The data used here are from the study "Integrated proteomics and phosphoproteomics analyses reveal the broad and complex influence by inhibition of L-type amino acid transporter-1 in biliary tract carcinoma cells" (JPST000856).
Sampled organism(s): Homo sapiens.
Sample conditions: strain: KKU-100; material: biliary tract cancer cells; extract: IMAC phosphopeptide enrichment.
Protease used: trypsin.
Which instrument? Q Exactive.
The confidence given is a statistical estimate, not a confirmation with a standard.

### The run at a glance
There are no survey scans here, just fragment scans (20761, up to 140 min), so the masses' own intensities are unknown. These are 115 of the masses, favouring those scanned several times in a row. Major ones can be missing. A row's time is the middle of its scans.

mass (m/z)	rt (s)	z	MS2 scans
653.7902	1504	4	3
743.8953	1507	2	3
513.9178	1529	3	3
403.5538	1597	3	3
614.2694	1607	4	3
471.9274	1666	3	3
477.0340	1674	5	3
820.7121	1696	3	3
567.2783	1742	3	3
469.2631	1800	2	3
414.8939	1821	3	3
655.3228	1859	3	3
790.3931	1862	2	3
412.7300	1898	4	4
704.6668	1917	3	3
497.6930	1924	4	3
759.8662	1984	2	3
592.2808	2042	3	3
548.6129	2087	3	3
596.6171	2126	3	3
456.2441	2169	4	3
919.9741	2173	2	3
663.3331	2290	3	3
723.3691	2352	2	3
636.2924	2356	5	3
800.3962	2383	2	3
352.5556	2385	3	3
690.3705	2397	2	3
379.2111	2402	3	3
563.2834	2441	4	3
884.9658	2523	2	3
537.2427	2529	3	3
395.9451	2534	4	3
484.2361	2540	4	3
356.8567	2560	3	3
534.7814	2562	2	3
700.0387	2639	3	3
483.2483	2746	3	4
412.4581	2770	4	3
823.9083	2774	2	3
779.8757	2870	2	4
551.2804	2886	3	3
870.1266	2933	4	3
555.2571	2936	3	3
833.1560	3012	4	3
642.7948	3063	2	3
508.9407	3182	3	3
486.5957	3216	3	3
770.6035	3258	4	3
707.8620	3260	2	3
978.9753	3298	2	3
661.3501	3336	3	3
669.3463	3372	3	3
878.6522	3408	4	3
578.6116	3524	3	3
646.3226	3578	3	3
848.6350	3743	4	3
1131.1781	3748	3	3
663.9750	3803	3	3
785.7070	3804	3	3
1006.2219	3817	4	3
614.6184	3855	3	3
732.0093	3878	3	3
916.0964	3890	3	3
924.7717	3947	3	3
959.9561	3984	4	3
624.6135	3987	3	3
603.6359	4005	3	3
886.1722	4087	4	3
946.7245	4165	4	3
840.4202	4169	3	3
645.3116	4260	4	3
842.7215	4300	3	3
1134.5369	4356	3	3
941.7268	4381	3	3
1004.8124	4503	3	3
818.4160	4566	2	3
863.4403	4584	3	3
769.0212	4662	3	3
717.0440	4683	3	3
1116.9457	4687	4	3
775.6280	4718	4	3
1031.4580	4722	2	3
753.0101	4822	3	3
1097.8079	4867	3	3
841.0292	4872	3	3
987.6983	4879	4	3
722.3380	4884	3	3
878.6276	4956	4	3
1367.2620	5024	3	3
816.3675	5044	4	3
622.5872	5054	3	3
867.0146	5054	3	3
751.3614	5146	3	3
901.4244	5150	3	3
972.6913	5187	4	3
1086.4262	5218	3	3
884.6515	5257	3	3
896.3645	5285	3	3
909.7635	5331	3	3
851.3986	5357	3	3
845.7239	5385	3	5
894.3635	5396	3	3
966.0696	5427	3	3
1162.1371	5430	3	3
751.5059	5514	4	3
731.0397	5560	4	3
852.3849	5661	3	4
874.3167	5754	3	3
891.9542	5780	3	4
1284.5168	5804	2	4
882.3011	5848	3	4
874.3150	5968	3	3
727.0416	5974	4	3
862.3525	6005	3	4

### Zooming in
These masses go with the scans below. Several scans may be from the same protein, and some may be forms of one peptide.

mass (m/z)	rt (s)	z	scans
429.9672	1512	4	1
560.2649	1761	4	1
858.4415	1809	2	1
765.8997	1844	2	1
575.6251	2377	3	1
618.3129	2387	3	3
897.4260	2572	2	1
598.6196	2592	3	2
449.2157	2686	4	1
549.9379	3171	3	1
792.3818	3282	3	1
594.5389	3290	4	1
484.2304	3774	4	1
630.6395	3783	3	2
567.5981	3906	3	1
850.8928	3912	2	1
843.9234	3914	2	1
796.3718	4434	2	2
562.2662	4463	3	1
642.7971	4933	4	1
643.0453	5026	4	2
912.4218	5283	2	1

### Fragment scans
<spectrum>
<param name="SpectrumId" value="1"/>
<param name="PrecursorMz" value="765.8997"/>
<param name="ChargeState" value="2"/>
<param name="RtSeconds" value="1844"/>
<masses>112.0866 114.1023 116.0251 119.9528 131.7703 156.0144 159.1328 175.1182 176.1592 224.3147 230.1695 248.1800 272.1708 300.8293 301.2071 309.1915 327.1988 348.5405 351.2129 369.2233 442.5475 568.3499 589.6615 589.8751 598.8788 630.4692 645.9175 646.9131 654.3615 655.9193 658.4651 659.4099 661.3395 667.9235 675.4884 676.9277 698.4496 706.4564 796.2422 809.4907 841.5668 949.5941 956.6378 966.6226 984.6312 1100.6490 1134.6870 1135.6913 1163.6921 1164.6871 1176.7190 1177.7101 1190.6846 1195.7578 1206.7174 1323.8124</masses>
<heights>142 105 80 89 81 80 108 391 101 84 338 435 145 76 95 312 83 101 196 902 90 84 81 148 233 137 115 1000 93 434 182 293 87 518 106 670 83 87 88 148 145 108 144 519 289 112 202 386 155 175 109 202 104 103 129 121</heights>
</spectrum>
Proposed sequence: [TMT6plex]-AK[TMT6plex]S[Phospho]RT[Phospho]PPR
Confidence: near certain, 99%
Other contenders: nothing close
Identified fragments:
  369.2233 y3+
  175.1182 y1+
  230.1695 whole tag
  351.2129 y3-H2O+
  658.4651 b2+
  272.1708 y2+
  112.0866 imm(R-NH3)
  630.4692 a2+
  301.2071 b1+

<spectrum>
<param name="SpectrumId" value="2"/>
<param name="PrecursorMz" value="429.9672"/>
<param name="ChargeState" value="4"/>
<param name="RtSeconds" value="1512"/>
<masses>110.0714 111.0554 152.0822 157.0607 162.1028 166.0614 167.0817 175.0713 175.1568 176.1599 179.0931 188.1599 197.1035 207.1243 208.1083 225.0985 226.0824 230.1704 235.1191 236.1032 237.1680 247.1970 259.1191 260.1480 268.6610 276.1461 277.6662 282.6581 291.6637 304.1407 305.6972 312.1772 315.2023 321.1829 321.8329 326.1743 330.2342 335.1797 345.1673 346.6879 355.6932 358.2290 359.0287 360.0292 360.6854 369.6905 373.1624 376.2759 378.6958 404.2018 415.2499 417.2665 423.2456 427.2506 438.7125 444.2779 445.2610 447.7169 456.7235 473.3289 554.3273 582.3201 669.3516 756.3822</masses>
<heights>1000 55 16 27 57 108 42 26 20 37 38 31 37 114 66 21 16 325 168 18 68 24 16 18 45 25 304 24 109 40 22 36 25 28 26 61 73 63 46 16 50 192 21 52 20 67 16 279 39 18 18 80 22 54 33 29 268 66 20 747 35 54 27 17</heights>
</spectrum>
Proposed sequence: [TMT6plex]-QSHSSSS[Phospho]PHPK[TMT6plex]
Confidence: likely, 70%
Other contenders: [TMT6plex]-QSHSSS[Phospho]SPHPK[TMT6plex], long shot, 25%
The site of the modification is ambiguous.
Identified fragments for the leading candidate:
  110.0714 imm(H)
  473.3289 y2+
  230.1704 whole tag
  376.2759 y1+
  445.2610 b2+
  358.2290 b1+
  235.1191 PH internal
  207.1243 PH-CO internal
  291.6637 b3++
  417.2665 a2+
  330.2342 a1+
  237.1680 y2++
  369.6905 b5-H2O++
  335.1797 b4++
  326.1743 b4-H2O++
  427.2506 b2-H2O+
  582.3201 b3+
  378.6958 b5++
  197.1035 SH-CO internal
  554.3273 a3+
  669.3516 b4+
  157.0607 SS-H2O internal
  175.0713 SS internal
  282.6581 b3-H2O++
  305.6972 y3++
  225.0985 SH internal
  456.7235 b7-H3PO4++
  756.3822 b5+

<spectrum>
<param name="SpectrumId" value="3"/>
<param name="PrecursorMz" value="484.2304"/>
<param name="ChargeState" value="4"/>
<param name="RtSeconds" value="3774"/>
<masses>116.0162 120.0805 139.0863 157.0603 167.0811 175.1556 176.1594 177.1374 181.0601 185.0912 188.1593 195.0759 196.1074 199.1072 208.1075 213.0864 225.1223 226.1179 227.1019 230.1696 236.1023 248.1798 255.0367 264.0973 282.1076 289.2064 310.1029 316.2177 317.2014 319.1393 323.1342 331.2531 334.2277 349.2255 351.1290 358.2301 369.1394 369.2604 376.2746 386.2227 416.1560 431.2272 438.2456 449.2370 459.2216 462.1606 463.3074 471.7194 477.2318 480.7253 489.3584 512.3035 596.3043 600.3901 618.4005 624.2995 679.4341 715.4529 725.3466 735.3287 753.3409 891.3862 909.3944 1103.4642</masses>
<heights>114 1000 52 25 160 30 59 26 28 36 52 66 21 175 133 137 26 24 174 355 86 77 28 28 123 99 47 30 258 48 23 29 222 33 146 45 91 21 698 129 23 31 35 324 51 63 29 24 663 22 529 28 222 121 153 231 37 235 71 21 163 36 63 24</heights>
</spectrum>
Proposed sequence: [TMT6plex]-SC[Carbamidomethyl]FESS[Phospho]PDPELK[TMT6plex]
Confidence: likely, 80%
Other contenders: [TMT6plex]-SC[Carbamidomethyl]FES[Phospho]SPDPELK[TMT6plex], long shot, 20%
The site of the modification is ambiguous.
Identified fragments for the leading candidate:
  120.0805 imm(F)
  376.2746 y1+
  477.2318 b2+
  489.3584 y2+
  230.1696 whole tag
  449.2370 a2+
  317.2014 b1+
  715.4529 y4+
  624.2995 b3+
  596.3043 a3+
  199.1072 PE-CO internal
  227.1019 PE internal
  753.3409 b4+
  618.4005 y3+
  213.0864 PD internal
  600.3901 y3-H2O+
  289.2064 a1+
  725.3466 a4+
  909.3944 b6-H3PO4+
  459.2216 b2-H2O+
  358.2301 y4++
  185.0912 PD-CO internal
  349.2255 y4-H2O++
  255.0367 SS[Phospho] internal
  735.3287 b4-H2O+

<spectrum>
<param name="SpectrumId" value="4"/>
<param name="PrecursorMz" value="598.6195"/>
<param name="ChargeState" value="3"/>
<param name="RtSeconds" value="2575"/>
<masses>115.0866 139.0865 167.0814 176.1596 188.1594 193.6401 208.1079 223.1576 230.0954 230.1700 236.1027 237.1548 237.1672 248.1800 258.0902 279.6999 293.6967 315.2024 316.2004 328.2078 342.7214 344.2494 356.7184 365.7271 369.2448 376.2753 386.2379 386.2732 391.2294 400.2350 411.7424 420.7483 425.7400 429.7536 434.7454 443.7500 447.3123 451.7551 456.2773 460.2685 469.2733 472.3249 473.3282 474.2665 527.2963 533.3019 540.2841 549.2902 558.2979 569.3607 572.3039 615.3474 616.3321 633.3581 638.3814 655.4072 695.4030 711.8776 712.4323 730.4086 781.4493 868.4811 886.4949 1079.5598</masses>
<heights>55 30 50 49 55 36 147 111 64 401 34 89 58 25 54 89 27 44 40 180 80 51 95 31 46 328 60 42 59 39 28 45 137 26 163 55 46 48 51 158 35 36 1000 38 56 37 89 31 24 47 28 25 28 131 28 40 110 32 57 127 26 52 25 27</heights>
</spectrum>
Proposed sequence: [TMT6plex]-RSLS[Phospho]GSS[Phospho]PC[Carbamidomethyl]PK[TMT6plex]
Confidence: very likely, 90%
Other contenders: [TMT6plex]-RSLS[Phospho]GS[Phospho]SPC[Carbamidomethyl]PK[TMT6plex], long shot, 5%
The site of the modification is ambiguous.
Identified fragments for the leading candidate:
  473.3282 y2+
  230.1700 whole tag
  376.2753 y1+
  328.2078 b4-H3PO4++
  633.3581 y3+
  730.4086 y4+
  356.7184 b5-H3PO4++
  237.1548 b2++
  230.0954 PC[Carbamidomethyl]-CO internal
  237.1672 y2++
  712.4323 b5-H3PO4+
  258.0902 PC[Carbamidomethyl] internal
  456.2773 b2-NH3+
  569.3607 b3-NH3+
  386.2732 b1+
  655.4072 b4-H3PO4+
  400.2350 b6-H3PO4++
  193.6401 b1++
  616.3321 y3-NH3+
  293.6967 b3++
  615.3474 y3-H2O+

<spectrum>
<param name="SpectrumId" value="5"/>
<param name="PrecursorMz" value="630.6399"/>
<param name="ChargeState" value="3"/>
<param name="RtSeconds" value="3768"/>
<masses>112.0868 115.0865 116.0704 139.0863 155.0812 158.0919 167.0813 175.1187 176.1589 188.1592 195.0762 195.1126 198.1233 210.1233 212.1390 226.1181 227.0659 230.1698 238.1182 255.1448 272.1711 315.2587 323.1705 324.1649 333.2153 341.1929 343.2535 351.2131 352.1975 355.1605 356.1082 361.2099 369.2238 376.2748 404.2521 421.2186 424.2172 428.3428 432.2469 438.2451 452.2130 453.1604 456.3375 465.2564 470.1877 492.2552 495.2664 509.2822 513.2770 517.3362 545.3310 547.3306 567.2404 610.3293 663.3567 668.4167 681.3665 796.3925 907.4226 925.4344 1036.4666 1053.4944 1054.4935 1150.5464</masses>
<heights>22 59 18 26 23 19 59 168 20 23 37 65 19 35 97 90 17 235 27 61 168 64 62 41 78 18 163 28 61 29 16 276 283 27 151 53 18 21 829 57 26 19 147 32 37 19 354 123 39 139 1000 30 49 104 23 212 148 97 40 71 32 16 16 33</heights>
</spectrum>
Proposed sequence: [TMT6plex]-MALPPQEDATAS[Phospho]PPR
Confidence: very likely, 95%
Other contenders: nothing close
Identified fragments:
  545.3310 b3+
  432.2469 b2+
  369.2238 y3+
  361.2099 b1+
  230.1698 whole tag
  272.1711 y2+
  175.1187 y1+
  404.2521 a2+
  681.3665 y7-H3PO4+
  517.3362 a3+
  509.2822 y5-H3PO4+
  610.3293 y6-H3PO4+
  796.3925 y8-H3PO4+
  226.1181 PQ internal
  333.2153 a1+
  925.4344 y9-H3PO4+
  195.1126 PP internal
  323.1705 PPQ internal
  352.1975 y3-NH3+
  255.1448 y2-NH3+
  438.2451 y4-H3PO4+
  567.2404 PPQED internal
  470.1877 PQED internal
  1150.5464 y11-H3PO4+
  355.1605 PQE internal
  351.2131 y3-H2O+
  452.2130 PPQE internal
  112.0868 imm(R-NH3)
  158.0919 y1-NH3+
  198.1233 PQ-CO internal
  1054.4935 y10-H3PO4+ isotope
  1053.4944 y10-H3PO4+

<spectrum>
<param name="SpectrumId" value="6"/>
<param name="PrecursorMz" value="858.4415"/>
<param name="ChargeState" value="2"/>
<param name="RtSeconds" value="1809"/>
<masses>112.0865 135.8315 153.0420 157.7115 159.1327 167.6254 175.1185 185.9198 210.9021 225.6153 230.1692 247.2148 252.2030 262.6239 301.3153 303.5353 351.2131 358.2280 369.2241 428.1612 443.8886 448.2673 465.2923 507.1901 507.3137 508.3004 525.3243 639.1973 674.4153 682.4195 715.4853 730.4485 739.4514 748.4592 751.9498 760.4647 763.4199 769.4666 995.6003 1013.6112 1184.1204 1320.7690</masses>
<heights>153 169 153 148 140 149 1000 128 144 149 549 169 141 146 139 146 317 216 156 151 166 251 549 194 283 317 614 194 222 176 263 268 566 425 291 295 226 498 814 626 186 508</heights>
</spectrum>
Proposed sequence: [TMT6plex]-QK[TMT6plex]S[Phospho]QT[Phospho]PPRR
Confidence: near certain, 99%
Other contenders: nothing close
Identified fragments:
  175.1185 y1+
  525.3243 y4+
  230.1692 whole tag
  508.3004 y4-NH3+
  507.3137 y4-H2O+
  715.4853 b2+
  358.2280 b1+
  112.0865 imm(R-NH3)

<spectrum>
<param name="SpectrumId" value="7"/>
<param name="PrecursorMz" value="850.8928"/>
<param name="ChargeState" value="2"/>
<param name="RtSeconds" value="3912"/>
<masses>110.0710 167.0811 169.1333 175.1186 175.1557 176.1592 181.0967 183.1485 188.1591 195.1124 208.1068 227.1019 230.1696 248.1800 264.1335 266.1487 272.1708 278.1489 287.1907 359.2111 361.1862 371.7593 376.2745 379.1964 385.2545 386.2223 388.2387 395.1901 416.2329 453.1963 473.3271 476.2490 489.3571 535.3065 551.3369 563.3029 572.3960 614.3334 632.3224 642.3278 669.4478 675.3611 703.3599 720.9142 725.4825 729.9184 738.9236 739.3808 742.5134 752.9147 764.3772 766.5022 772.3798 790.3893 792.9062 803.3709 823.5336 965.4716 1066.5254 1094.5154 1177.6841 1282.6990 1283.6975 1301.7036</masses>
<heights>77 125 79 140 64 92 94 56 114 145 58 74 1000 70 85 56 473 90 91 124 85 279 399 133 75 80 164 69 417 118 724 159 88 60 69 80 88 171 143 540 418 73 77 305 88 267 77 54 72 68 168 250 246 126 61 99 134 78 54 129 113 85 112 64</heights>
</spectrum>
Proposed sequence: [TMT6plex]-GEFS[Phospho]AS[Phospho]PM[Oxidation]LK[TMT6plex]
Confidence: very likely, 90%
Other contenders: nothing close
Identified fragments:
  230.1696 whole tag
  669.4478 y4-CH4SO+
  416.2329 b2+
  376.2745 y1+
  388.2387 a2+
  632.3224 b4-H3PO4+
  287.1907 b1+
  489.3571 y2+
  572.3960 y3-CH4SO+
  563.3029 b3+
  703.3599 b5-H3PO4+
  535.3065 a3+

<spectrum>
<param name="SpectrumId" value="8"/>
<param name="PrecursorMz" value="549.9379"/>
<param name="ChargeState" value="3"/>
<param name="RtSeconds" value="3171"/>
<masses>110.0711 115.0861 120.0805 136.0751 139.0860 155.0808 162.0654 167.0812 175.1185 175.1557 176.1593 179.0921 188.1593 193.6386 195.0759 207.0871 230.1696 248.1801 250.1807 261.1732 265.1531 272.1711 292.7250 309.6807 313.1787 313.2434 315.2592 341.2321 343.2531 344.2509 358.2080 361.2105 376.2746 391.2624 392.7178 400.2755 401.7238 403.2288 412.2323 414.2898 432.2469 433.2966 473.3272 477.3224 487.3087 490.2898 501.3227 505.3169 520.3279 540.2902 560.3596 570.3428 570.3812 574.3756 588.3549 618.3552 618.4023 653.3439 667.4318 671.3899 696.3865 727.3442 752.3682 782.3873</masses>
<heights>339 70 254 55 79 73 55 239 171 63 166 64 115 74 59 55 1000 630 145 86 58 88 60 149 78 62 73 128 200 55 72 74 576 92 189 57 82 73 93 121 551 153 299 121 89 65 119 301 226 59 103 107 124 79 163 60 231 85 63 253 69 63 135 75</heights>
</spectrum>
Proposed sequence: [TMT6plex]-SRSSS[Phospho]S[Phospho]PPPK[TMT6plex]
Confidence: long shot, 20%
Other contenders: [TMT6plex]-S[Phospho]RSSSS[Phospho]PPPK[TMT6plex], long shot, 20%; [TMT6plex]-SRSS[Phospho]SS[Phospho]PPPK[TMT6plex], long shot, 15%; [TMT6plex]-SRS[Phospho]SSS[Phospho]PPPK[TMT6plex], long shot, 10%; anything else, long shot, 35%
The site of the modification is ambiguous.
Identified fragments for the leading candidate:
  230.1696 whole tag
  376.2746 y1+
  473.3272 y2+
  570.3812 y3+
  667.4318 y4+

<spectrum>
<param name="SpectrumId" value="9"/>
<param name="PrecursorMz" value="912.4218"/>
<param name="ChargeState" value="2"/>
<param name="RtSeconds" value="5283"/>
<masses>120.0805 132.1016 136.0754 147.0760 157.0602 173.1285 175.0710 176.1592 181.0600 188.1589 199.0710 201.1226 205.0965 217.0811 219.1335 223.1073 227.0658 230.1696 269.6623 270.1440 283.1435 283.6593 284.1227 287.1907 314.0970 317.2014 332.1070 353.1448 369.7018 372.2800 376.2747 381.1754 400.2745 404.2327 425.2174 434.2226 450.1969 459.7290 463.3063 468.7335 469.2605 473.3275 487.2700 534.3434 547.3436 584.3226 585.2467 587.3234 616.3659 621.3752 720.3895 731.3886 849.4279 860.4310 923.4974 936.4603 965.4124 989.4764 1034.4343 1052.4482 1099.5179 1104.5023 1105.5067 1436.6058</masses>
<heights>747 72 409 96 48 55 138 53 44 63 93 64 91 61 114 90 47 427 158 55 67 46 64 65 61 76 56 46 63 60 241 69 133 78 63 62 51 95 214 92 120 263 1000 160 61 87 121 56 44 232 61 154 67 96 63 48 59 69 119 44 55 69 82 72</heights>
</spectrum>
Proposed sequence: [TMT6plex]-SST[Phospho]PPGESYFGVSSL
Confidence: near certain, 98%
Other contenders: nothing close
Identified fragments:
  487.2700 b3-H3PO4+
  120.0805 imm(F)
  230.1696 whole tag
  136.0754 imm(Y)
  585.2467 b3+
  1034.4343 b8-H2O+
  219.1335 y2+
  584.3226 b4-H3PO4+
  404.2327 b2+
  317.2014 b1+
  132.1016 y1+
  381.1754 PPGE internal
  201.1226 y2-H2O+
  284.1227 PGE internal
  965.4124 b7+
  1052.4482 b8+

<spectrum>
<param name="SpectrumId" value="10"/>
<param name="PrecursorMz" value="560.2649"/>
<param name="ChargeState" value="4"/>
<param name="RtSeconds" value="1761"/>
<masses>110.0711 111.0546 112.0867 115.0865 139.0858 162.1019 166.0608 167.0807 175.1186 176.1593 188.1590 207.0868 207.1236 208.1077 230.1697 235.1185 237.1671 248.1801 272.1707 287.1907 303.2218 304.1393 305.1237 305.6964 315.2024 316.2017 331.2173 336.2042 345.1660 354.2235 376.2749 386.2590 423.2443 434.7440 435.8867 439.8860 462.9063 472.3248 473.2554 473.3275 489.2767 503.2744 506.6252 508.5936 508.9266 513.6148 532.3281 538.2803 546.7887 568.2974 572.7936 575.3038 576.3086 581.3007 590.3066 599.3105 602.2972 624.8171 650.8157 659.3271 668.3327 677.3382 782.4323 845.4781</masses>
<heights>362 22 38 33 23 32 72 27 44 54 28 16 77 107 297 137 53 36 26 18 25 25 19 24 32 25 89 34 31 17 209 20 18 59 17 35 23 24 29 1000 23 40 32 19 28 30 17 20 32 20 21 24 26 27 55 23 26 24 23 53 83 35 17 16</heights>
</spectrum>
Proposed sequence: [TMT6plex]-TPSRQS[Phospho]HSSSS[Phospho]PHPK[TMT6plex]
Confidence: likely, 75%
Other contenders: [TMT6plex]-TPSRQS[Phospho]HSSS[Phospho]SPHPK[TMT6plex], long shot, 15%
The site of the modification is ambiguous.
Identified fragments for the leading candidate:
  473.3275 y2+
  110.0711 imm(H)
  230.1697 whole tag
  376.2749 y1+
  235.1185 PH internal
  331.2173 b1+
  207.1236 PH-CO internal
  434.7440 b6-H3PO4++
  590.3066 b9-H3PO4++
  237.1671 y2++
  503.2744 b7-H3PO4++
  112.0867 imm(R-NH3)
  336.2042 b4++
  546.7887 b8-H3PO4++
  303.2218 a1+
  305.6964 y3++
  354.2235 y4++
  782.4323 b5-NH3+

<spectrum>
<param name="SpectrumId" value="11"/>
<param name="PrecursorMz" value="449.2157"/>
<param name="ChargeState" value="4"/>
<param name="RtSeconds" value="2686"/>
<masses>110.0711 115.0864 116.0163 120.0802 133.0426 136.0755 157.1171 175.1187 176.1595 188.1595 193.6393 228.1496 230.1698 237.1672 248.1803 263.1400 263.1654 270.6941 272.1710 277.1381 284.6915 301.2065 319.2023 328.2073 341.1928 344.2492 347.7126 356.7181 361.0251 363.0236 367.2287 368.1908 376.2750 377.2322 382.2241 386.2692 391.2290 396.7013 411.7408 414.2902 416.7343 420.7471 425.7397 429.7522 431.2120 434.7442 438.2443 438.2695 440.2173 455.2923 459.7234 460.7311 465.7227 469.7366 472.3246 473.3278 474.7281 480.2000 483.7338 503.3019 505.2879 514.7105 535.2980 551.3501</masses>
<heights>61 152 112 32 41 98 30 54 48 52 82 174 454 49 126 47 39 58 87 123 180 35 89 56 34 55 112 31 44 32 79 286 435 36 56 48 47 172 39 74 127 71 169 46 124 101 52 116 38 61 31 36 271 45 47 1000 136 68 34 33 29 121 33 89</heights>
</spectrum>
The same neutral mass as scan 4, in a different charge state, but 2 min later. A modification may sit on another residue here, which would move the fragments between the two sites. Shared peaks include scan 4's b1+, b1++, y1+, y2+ and y2++.
Proposed sequence: [TMT6plex]-RS[Phospho]LS[Phospho]GSSPC[Carbamidomethyl]PK[TMT6plex]
Confidence: toss-up, 55%
Other contenders: [TMT6plex]-RS[Phospho]LSGS[Phospho]SPC[Carbamidomethyl]PK[TMT6plex], long shot, 20%; [TMT6plex]-RS[Phospho]LSGSS[Phospho]PC[Carbamidomethyl]PK[TMT6plex], long shot, 20%
The site of the modification is ambiguous.
Identified fragments for the leading candidate:
  473.3278 y2+
  230.1698 whole tag
  376.2750 y1+
  368.1908 b4-H3PO4++
  284.6915 b3-H3PO4++
  228.1496 b2-H3PO4++
  396.7013 b5-H3PO4++
  277.1381 b2++
  193.6393 b1++
  480.2000 b6-H2O++
  455.2923 b2-H3PO4+
  237.1672 y2++
  386.2692 b1+
  133.0426 imm(C(cam))
  440.2173 b6-H3PO4++
  483.7338 b7-H3PO4++

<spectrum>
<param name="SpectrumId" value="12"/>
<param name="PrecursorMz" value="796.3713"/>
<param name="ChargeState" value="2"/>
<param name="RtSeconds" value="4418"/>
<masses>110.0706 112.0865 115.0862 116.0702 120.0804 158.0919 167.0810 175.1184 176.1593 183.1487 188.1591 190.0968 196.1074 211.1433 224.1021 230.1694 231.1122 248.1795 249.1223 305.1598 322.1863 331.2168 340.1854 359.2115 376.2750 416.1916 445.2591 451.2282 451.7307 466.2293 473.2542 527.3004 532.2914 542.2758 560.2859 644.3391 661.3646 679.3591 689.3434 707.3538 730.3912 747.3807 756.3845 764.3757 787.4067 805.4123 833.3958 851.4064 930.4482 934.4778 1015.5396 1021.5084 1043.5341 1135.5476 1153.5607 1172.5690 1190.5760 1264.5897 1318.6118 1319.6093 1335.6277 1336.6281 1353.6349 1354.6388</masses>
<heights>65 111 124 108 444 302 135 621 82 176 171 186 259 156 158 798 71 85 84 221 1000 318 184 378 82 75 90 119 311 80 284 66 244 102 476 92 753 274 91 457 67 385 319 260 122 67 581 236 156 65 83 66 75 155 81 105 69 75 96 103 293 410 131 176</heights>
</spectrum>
Proposed sequence: [TMT6plex]-ENSFGS[Phospho]PLEFR
Confidence: near certain, 99%
Other contenders: nothing close
Identified fragments:
  322.1863 y2+
  230.1694 whole tag
  661.3646 y5+
  175.1184 y1+
  833.3958 b6-H3PO4+
  560.2859 b3+
  707.3538 b4+
  120.0804 imm(F)
  747.3807 precursor-H3PO4++
  359.2115 b1+
  331.2168 a1+
  158.0919 y1-NH3+
  473.2542 b2+
  679.3591 a4+
  764.3757 b5+
  532.2914 a3+
  305.1598 y2-NH3+
  340.1854 PLE internal
  183.1487 PL-CO internal
  211.1433 PL internal
  930.4482 b7-H3PO4+
  1135.5476 y10-H3PO4+
  787.4067 y7-H3PO4+
  451.2282 y3+
  112.0865 imm(R-NH3)
  1172.5690 b9-H3PO4+
  542.2758 b3-H2O+
  644.3391 y5-NH3+
  689.3434 b4-H2O+
  445.2591 a2+
  1043.5341 b8-H3PO4+
  730.3912 y6-H3PO4+
  1021.5084 y9-H3PO4+
  934.4778 y8-H3PO4+

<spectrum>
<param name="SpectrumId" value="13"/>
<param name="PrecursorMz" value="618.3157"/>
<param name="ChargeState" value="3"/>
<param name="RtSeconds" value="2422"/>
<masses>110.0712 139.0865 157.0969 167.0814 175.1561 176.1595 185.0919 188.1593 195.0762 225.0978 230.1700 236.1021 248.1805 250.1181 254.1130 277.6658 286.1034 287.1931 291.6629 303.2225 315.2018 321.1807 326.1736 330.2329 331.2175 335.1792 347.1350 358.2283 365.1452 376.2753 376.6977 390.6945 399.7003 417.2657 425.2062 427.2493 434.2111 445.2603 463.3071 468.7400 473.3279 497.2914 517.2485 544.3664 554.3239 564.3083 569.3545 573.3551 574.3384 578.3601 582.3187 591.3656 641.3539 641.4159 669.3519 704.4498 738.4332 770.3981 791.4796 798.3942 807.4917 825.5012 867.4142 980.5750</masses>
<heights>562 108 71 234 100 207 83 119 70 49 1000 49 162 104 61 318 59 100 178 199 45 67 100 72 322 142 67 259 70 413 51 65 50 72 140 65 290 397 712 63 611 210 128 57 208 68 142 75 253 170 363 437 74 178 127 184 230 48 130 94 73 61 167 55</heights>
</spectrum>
Proposed sequence: [TMT6plex]-QSHSES[Phospho]PSLQSK[TMT6plex]
Confidence: very likely, 90%
Other contenders: nothing close
Identified fragments:
  230.1700 whole tag
  463.3071 y2+
  110.0712 imm(H)
  591.3656 y3+
  376.2753 y1+
  445.2603 b2+
  582.3187 b3+
  434.2111 b6-H3PO4++
  358.2283 b1+
  574.3384 y3-NH3+
  167.0814 PS-H2O internal
  554.3239 a3+
  704.4498 y4+
  291.6629 b3++
  867.4142 b6-H3PO4+
  335.1792 b4++
  791.4796 y5+
  669.3519 b4+
  326.1736 b4-H2O++
  798.3942 b5+
  185.0919 PS internal
  573.3551 y3-H2O+
  641.3539 a4+
  417.2657 a2+
  330.2329 a1+
  157.0969 PS-CO internal
  564.3083 b3-H2O+
  390.6945 b5-H2O++
  427.2493 b2-H2O+
  399.7003 b5++
  225.0978 SH internal
  770.3981 a5+

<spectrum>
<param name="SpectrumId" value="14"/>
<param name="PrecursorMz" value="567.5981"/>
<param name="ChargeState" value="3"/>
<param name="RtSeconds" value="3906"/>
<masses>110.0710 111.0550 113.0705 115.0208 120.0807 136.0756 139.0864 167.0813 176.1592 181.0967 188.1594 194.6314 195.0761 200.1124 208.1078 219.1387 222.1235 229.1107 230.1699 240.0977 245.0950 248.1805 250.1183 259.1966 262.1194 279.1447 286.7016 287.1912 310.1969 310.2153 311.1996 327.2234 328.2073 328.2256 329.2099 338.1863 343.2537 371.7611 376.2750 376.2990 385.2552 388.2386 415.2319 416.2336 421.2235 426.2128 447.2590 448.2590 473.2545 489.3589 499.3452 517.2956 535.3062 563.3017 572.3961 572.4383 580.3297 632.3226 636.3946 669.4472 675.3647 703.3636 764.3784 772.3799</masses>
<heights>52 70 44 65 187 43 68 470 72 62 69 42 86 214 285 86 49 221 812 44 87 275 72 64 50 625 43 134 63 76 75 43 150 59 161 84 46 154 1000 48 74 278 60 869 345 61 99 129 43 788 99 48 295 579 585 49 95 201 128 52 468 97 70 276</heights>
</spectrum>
The same neutral mass as scan 7, at another charge and at about the same time. Recurring here: that scan's b1+, b2+, b3+, y1+ and y2+.
Proposed sequence: [TMT6plex]-GEFS[Phospho]AS[Phospho]PM[Oxidation]LK[TMT6plex]
Confidence: near certain, 99%
Other contenders: nothing close
Identified fragments:
  376.2750 y1+
  416.2336 b2+
  230.1699 whole tag
  489.3589 y2+
  572.3961 y3-CH4SO+
  563.3017 b3+
  535.3062 a3+
  388.2386 a2+
  632.3226 b4-H3PO4+
  120.0807 imm(F)
  287.1912 b1+
  636.3946 y3+
  703.3636 b5-H3PO4+
  259.1966 a1+
  669.4472 y4-CH4SO+

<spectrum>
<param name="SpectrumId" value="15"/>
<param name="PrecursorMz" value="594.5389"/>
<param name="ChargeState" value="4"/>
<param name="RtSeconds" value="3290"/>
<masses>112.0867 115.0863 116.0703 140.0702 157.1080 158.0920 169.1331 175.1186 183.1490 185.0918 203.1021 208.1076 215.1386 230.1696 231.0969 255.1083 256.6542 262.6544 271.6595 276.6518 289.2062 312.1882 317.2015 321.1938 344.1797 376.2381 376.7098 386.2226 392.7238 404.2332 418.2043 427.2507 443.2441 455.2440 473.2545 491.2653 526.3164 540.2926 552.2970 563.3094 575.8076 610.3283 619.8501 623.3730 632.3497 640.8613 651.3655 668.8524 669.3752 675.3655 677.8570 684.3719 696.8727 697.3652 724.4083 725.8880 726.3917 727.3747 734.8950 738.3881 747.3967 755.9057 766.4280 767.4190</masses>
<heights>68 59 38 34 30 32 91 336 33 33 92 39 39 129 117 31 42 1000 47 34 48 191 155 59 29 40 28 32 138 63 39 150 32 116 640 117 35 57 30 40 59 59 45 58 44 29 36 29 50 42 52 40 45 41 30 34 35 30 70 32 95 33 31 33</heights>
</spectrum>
Proposed sequence: [TMT6plex]-SSS[Phospho]PVTELASRS[Phospho]PIRQDR
Confidence: likely, 75%
Other contenders: [TMT6plex]-SSS[Phospho]PVTELAS[Phospho]RSPIRQDR, long shot, 10%; anything else, long shot, 15%
The site of the modification is ambiguous.
Identified fragments for the leading candidate:
  473.2545 b3-H3PO4+
  175.1186 y1+
  317.2015 b1+
  392.7238 y6++
  230.1696 whole tag
  112.0867 imm(R-NH3)
  404.2332 b2+
  610.3283 PIRQD internal
  669.3752 b5-H3PO4+
  289.2062 a1+
  376.2381 a2+
  418.2043 y3+
  767.4190 y6-NH3+
  755.9057 y13-H3PO4++
  386.2226 b2-H2O+
  158.0920 y1-NH3+
  766.4280 y6-H2O+
  157.1080 y1-H2O+
  640.8613 y11-H3PO4++
  344.1797 TEL internal

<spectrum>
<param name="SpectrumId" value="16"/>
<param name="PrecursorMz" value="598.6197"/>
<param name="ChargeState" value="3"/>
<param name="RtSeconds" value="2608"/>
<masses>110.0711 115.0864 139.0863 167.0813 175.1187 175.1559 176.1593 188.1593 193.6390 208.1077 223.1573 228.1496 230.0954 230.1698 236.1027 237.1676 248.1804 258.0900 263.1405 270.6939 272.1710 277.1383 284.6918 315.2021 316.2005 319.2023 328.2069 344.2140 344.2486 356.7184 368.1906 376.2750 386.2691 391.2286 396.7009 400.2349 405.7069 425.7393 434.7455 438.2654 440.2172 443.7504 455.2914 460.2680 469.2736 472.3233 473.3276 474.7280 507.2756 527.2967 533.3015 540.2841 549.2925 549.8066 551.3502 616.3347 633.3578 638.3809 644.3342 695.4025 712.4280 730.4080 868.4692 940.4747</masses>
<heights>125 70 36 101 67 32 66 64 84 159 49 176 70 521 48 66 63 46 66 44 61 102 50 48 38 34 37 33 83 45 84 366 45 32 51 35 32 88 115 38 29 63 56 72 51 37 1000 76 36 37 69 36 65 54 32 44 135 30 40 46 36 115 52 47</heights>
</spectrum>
The same precursor as scan 4. A modification may sit on another residue here, which would move the fragments between the two sites. The peaks in common include that scan's b1+, b1++, y1+, y2+, y2++, y3+ and y4+.
Proposed sequence: [TMT6plex]-RS[Phospho]LSGSS[Phospho]PC[Carbamidomethyl]PK[TMT6plex]
Confidence: toss-up, 55%
Other contenders: [TMT6plex]-RS[Phospho]LSGS[Phospho]SPC[Carbamidomethyl]PK[TMT6plex], toss-up, 45%
The site of the modification is ambiguous.
Identified fragments for the leading candidate:
  473.3276 y2+
  230.1698 whole tag
  376.2750 y1+
  228.1496 b2-H3PO4++
  633.3578 y3+
  730.4080 y4+
  277.1383 b2++
  193.6390 b1++
  368.1906 b4-H2O++
  230.0954 PC[Carbamidomethyl]-CO internal
  237.1676 y2++
  455.2914 b2-H3PO4+
  396.7009 b5-H2O++
  284.6918 b3-H3PO4++
  258.0900 PC[Carbamidomethyl] internal
  356.7184 b5-H3PO4++
  386.2691 b1+
  616.3347 y3-NH3+
  328.2069 b4-H3PO4++
  712.4280 b5-H3PO4+
  400.2349 b6-H3PO4++
  405.7069 b5++
  440.2172 b6-H2O++

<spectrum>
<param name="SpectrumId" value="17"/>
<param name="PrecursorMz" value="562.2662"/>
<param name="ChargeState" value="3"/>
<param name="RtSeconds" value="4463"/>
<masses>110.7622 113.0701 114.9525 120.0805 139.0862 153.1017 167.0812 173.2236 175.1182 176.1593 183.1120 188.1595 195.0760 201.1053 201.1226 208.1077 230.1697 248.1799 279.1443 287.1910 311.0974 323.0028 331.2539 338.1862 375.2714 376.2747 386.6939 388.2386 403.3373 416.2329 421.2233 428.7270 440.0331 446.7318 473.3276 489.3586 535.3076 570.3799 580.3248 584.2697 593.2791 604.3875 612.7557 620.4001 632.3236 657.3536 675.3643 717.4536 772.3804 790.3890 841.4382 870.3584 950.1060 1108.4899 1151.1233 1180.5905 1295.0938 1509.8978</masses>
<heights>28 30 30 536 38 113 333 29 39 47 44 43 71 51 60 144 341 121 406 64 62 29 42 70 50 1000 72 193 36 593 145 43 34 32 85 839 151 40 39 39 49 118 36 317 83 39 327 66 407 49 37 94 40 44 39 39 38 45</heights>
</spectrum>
Against scan 7, the neutral mass is about 15.99 Da lighter. Recurring here: scan 7's b1+, b2+, y1+ and y2+.
Proposed sequence: [TMT6plex]-GEFS[Phospho]AS[Phospho]PMLK[TMT6plex]
Confidence: near certain, 99%
Other contenders: nothing close
Identified fragments:
  376.2747 y1+
  489.3586 y2+
  416.2329 b2+
  120.0805 imm(F)
  230.1697 whole tag
  620.4001 y3+
  388.2386 a2+
  535.3076 a3+
  870.3584 b6-H3PO4+
  632.3236 b4-H3PO4+
  717.4536 y4+
  287.1910 b1+

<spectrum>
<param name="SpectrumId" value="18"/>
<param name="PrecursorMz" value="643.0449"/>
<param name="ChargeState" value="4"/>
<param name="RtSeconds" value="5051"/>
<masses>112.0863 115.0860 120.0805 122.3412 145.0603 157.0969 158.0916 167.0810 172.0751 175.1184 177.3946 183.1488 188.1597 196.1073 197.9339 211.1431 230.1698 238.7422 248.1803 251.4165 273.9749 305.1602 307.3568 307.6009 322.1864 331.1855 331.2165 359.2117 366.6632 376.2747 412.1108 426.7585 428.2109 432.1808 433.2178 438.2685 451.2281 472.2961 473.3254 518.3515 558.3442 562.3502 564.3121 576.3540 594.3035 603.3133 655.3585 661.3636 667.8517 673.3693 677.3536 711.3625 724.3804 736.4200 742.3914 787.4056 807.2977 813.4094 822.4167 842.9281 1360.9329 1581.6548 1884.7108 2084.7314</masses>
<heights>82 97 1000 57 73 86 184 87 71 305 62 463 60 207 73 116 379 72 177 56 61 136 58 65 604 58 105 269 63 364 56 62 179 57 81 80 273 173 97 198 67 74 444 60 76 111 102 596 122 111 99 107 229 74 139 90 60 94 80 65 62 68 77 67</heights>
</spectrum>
Proposed sequence: [TMT6plex]-ELSNS[Phospho]PLRENSFGS[Phospho]PLEFR via the M+1 peak
Confidence: likely, 75%
Other contenders: [TMT6plex]-ELSNSPLRENS[Phospho]FGS[Phospho]PLEFR via the M+1 peak, long shot, 10%; [TMT6plex]-ELSNS[Phospho]PLRENS[Phospho]FGSPLEFR via the M+1 peak, long shot, 5%; [TMT6plex]-ELSNS[Phospho]PLREN[Deamidated]S[Phospho]FGSPLEFR, long shot, 5%
Identified fragments for the leading candidate:
  120.0805 imm(F)
  322.1864 y2+
  661.3636 y5+
  183.1488 PL-CO internal
  564.3121 y4+
  230.1698 whole tag
  175.1184 y1+
  451.2281 y3+
  359.2117 b1+
  158.0916 y1-NH3+
  472.2961 b2+
  742.3914 b5-H3PO4+
  305.1602 y2-NH3+
  211.1431 PL internal
  673.3693 b4+
  331.2165 a1+
  655.3585 b4-H2O+
  787.4056 y7-H3PO4+
  112.0863 imm(R-NH3)
  433.2178 y3-H2O+
  331.1855 y5++

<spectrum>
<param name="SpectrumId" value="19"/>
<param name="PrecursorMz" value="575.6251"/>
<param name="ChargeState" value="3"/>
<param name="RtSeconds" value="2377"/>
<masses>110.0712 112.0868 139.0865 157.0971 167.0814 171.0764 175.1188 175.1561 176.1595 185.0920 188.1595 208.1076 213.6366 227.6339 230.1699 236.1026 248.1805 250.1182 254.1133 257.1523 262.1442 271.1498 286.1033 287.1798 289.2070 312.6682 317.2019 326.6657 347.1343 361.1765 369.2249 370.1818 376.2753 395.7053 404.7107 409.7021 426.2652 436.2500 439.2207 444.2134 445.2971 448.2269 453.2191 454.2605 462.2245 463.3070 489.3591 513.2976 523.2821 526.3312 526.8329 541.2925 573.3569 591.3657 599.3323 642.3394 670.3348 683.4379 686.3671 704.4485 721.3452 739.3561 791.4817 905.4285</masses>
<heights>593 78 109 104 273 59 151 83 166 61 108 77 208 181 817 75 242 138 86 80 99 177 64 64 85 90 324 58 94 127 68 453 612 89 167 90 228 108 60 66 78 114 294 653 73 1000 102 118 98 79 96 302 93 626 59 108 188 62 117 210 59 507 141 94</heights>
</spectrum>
Against scan 13, this peptide measures about 128.07 Da lighter. Shared peaks include scan 13's y1+, y2+, y3+, y4+ and y5+. Shifted by that mass, divided by the ion's charge: that scan's b3++ to 227.6339 (b2++ here), b4+ to 541.2925 (b3+ here), b4++ to 271.1498 (b3++ here), b5+ to 670.3348 (b4+ here).
Proposed sequence: [TMT6plex]-SHSES[Phospho]PSLQSK[TMT6plex]
Confidence: near certain, 99%
Other contenders: nothing close
Identified fragments:
  463.3070 y2+
  230.1699 whole tag
  454.2605 b2+
  591.3657 y3+
  376.2753 y1+
  110.0712 imm(H)
  739.3561 b5-H3PO4+
  370.1818 b5-H3PO4++
  317.2019 b1+
  541.2925 b3+
  167.0814 PS-H2O internal
  426.2652 a2+
  704.4485 y4+
  670.3348 b4+
  227.6339 b2++
  271.1498 b3++
  791.4817 y5+
  513.2976 a3+
  436.2500 b2-H2O+
  642.3394 a4+
  157.0971 PS-CO internal
  262.1442 b3-H2O++
  523.2821 b3-H2O+
  573.3569 y3-H2O+
  289.2070 a1+
  445.2971 y2-H2O+
  462.2245 b7-H3PO4++
  287.1798 y3-H2O++
  185.0920 PS internal
  326.6657 b4-H2O++

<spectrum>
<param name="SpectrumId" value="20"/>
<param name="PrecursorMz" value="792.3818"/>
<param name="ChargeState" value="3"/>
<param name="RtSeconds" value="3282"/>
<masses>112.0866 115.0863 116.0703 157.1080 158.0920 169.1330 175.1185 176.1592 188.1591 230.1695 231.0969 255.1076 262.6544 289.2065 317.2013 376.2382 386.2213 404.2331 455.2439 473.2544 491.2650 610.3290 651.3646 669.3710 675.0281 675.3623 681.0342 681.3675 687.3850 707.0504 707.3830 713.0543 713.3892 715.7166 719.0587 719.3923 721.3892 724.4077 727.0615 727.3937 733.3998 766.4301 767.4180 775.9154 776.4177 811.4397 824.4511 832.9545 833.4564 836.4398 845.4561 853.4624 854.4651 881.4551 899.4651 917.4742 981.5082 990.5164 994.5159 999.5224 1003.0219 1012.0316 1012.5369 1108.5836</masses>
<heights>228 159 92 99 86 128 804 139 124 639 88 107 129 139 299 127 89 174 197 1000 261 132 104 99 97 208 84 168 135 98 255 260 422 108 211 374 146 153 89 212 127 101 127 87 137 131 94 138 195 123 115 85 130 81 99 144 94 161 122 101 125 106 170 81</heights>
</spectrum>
Proposed sequence: [TMT6plex]-SSSPVTELAS[Phospho]RS[Phospho]PIRQDR
Confidence: toss-up, 60%
Other contenders: [TMT6plex]-SSS[Phospho]PVTELASRS[Phospho]PIRQDR, long shot, 20%; [TMT6plex]-SSSPVT[Phospho]ELASRS[Phospho]PIRQDR, long shot, 10%; anything else, long shot, 10%
The site of the modification is ambiguous.
Identified fragments for the leading candidate:
  473.2544 b3-H2O+
  175.1185 y1+
  230.1695 whole tag
  317.2013 b1+
  491.2650 b3+
  112.0866 imm(R-NH3)
  404.2331 b2+
  917.4742 b7+
  289.2065 a1+
  687.3850 b5+
  610.3290 PIRQD internal
  767.4180 y6-NH3+
  376.2382 a2+
  994.5159 b16-H3PO4++
  766.4301 y6-H2O+
  669.3710 b5-H2O+
  157.1080 y1-H2O+
  899.4651 b7-H2O+
  386.2213 b2-H2O+
  158.0920 y1-NH3+
  853.4624 y7-H3PO4+

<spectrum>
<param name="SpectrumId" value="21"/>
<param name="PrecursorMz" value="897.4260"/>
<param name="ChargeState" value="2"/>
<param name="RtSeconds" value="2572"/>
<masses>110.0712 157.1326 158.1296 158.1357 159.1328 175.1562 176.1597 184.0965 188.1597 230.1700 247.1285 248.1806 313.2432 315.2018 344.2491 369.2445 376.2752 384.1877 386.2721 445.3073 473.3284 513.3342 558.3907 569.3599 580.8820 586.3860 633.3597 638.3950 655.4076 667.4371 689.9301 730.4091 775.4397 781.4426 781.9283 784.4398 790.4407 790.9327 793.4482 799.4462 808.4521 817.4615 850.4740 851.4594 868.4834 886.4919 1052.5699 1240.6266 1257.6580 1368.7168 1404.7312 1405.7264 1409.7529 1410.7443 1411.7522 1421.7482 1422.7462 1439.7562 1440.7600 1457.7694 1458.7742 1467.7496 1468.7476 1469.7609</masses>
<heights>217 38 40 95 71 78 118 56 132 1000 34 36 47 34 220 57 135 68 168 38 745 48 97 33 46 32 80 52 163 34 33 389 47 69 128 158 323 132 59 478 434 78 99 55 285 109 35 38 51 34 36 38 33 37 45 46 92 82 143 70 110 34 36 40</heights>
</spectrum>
The same neutral mass as scan 4, at another charge and at about the same time. Shared peaks include scan 4's b1+, y1+, y2+, y3+ and y4+.
Proposed sequence: [TMT6plex]-RSLS[Phospho]GSS[Phospho]PC[Carbamidomethyl]PK[TMT6plex]
Confidence: toss-up, 55%
Other contenders: [TMT6plex]-RSLSGS[Phospho]S[Phospho]PC[Carbamidomethyl]PK[TMT6plex], long shot, 25%; [TMT6plex]-RSLS[Phospho]GS[Phospho]SPC[Carbamidomethyl]PK[TMT6plex], long shot, 15%
The site of the modification is ambiguous.
Identified fragments for the leading candidate:
  230.1700 whole tag
  473.3284 y2+
  730.4091 y4+
  386.2721 b1+
  655.4076 b4-H3PO4+
  376.2752 y1+
  558.3907 a3+
  633.3597 y3+
  445.3073 a2+
  569.3599 b3-NH3+
  586.3860 b3+

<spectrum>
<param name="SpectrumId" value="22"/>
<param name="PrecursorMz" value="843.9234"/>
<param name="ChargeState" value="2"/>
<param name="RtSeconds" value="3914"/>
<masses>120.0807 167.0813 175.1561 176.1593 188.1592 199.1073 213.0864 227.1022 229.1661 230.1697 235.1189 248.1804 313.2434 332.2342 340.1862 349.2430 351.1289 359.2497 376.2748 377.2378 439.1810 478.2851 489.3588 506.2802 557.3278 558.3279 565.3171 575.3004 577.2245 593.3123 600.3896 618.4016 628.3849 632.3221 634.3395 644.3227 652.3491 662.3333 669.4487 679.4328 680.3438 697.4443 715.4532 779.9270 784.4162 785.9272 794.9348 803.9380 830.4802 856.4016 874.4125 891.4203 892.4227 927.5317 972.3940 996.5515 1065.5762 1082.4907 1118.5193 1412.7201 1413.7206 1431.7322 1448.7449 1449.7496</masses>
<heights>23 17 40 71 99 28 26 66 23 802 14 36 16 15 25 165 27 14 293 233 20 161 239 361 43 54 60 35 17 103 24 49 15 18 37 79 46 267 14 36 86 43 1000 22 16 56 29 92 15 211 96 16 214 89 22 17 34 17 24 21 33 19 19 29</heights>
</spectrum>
Proposed sequence: [TMT6plex]-FESS[Phospho]PDPELK[TMT6plex]
Confidence: near certain, 99%
Other contenders: nothing close
Identified fragments:
  715.4532 y4+
  230.1697 whole tag
  506.2802 b2+
  376.2748 y1+
  662.3333 b4-H3PO4+
  489.3588 y2+
  377.2378 b1+
  349.2430 a1+
  478.2851 a2+
  593.3123 b3+
  874.4125 b6-H3PO4+
  927.5317 y6+
  227.1022 PE internal
  565.3171 a3+
  618.4016 y3+
  697.4443 y4-H2O+
  575.3004 b3-H2O+
  794.9348 precursor-H3PO4++
  199.1073 PE-CO internal
  213.0864 PD internal
  340.1862 PEL internal
  600.3896 y3-H2O+
  120.0807 imm(F)
  972.3940 b6+
  439.1810 PDPE internal
  996.5515 y7-H3PO4+
  830.4802 y5+
  359.2497 y1-NH3+

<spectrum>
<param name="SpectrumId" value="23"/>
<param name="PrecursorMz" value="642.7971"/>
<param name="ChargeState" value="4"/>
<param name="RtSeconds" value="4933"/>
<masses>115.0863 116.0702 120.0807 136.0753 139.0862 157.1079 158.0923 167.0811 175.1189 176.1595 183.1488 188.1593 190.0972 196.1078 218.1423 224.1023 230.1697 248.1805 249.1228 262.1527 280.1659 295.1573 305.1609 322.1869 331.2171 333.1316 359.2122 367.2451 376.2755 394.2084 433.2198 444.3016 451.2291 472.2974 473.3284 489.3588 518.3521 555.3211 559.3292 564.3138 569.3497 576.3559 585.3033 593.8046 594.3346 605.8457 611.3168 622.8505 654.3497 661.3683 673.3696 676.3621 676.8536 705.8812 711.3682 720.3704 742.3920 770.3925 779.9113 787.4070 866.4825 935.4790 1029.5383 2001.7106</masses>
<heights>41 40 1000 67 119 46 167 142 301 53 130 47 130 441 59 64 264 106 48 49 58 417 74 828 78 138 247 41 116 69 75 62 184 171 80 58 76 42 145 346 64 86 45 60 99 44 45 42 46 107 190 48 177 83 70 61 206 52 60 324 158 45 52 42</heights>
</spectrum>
Relative to scan 12, this peptide measures about 976.43 Da heavier. Shared peaks include scan 12's b1+, y1+, y2+, y3+ and y5+.
Proposed sequence: [TMT6plex]-ELSNS[Phospho]PLRENSFGS[Phospho]PLEFR
Confidence: near certain, 98%
Other contenders: nothing close
Identified fragments:
  120.0807 imm(F)
  322.1869 y2+
  564.3138 y4+
  787.4070 y7-H3PO4+
  175.1189 y1+
  230.1697 whole tag
  359.2122 b1+
  742.3920 b5-H3PO4+
  673.3696 b4+
  451.2291 y3+
  472.2974 b2+
  158.0923 y1-NH3+
  559.3292 b3+
  661.3683 y5+
  331.2171 a1+
  433.2198 y3-H2O+
  305.1609 y2-NH3+
  394.2084 y7-H3PO4++
  444.3016 a2+
  676.3621 b10-H3PO4++
  157.1079 y1-H2O+
  367.2451 PLR internal

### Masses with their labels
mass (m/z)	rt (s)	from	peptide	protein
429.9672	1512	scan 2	[TMT6plex]-QSHSSSS[Phospho]PHPK[TMT6plex] (site uncertain)	SRRM2
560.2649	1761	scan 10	[TMT6plex]-TPSRQS[Phospho]HSSSS[Phospho]PHPK[TMT6plex] (site uncertain)	SRRM2
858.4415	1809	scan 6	[TMT6plex]-QK[TMT6plex]S[Phospho]QT[Phospho]PPRR	SRRM2
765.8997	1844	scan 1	[TMT6plex]-AK[TMT6plex]S[Phospho]RT[Phospho]PPR	SRRM2
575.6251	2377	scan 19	[TMT6plex]-SHSES[Phospho]PSLQSK[TMT6plex]	SRRM2
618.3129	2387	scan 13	[TMT6plex]-QSHSES[Phospho]PSLQSK[TMT6plex]	SRRM2
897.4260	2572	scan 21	[TMT6plex]-RSLS[Phospho]GSS[Phospho]PC[Carbamidomethyl]PK[TMT6plex] (site uncertain)	SRRM2
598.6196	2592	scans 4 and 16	[TMT6plex]-RSLS[Phospho]GSS[Phospho]PC[Carbamidomethyl]PK[TMT6plex] (site uncertain)	SRRM2
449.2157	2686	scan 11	[TMT6plex]-RS[Phospho]LS[Phospho]GSSPC[Carbamidomethyl]PK[TMT6plex] (site uncertain)	SRRM2
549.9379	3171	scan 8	[TMT6plex]-SRSSS[Phospho]S[Phospho]PPPK[TMT6plex] (only a guess)	SRRM2, if the peptide is right
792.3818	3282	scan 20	[TMT6plex]-SSSPVTELAS[Phospho]RS[Phospho]PIRQDR (site uncertain)	SRRM2
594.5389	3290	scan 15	[TMT6plex]-SSS[Phospho]PVTELASRS[Phospho]PIRQDR (site uncertain)	SRRM2
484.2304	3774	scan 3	[TMT6plex]-SC[Carbamidomethyl]FESS[Phospho]PDPELK[TMT6plex] (site uncertain)	SRRM2
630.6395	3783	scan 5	[TMT6plex]-MALPPQEDATAS[Phospho]PPR	SRRM2
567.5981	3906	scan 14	[TMT6plex]-GEFS[Phospho]AS[Phospho]PM[Oxidation]LK[TMT6plex]	SRRM2
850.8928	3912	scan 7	[TMT6plex]-GEFS[Phospho]AS[Phospho]PM[Oxidation]LK[TMT6plex]	SRRM2
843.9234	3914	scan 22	[TMT6plex]-FESS[Phospho]PDPELK[TMT6plex]	SRRM2
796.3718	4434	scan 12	[TMT6plex]-ENSFGS[Phospho]PLEFR	SRRM2
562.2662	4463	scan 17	[TMT6plex]-GEFS[Phospho]AS[Phospho]PMLK[TMT6plex]	SRRM2
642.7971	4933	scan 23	[TMT6plex]-ELSNS[Phospho]PLRENSFGS[Phospho]PLEFR	SRRM2
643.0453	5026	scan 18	[TMT6plex]-ELSNS[Phospho]PLRENSFGS[Phospho]PLEFR via the M+1 peak (modification uncertain)	SRRM2
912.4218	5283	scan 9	[TMT6plex]-SST[Phospho]PPGESYFGVSSL	SRRM2

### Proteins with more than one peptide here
- Scans 1, 2, 3, 4, 5, 6, 7, 9, 10, 11, 12, 13, 14, 15, 16, 17, 18, 19, 20, 21, 22 and 23: 15 peptides of Serine/arginine repetitive matrix protein 2 (SRRM2, Q9UQ35). These scans cover residues 777-796, 806-813, 829-843, 871-882, 1041-1055, 1078-1089, 1101-1128, 1168-1182 and 1316-1334 of its 2752 residues. Scan 8 may belong here too.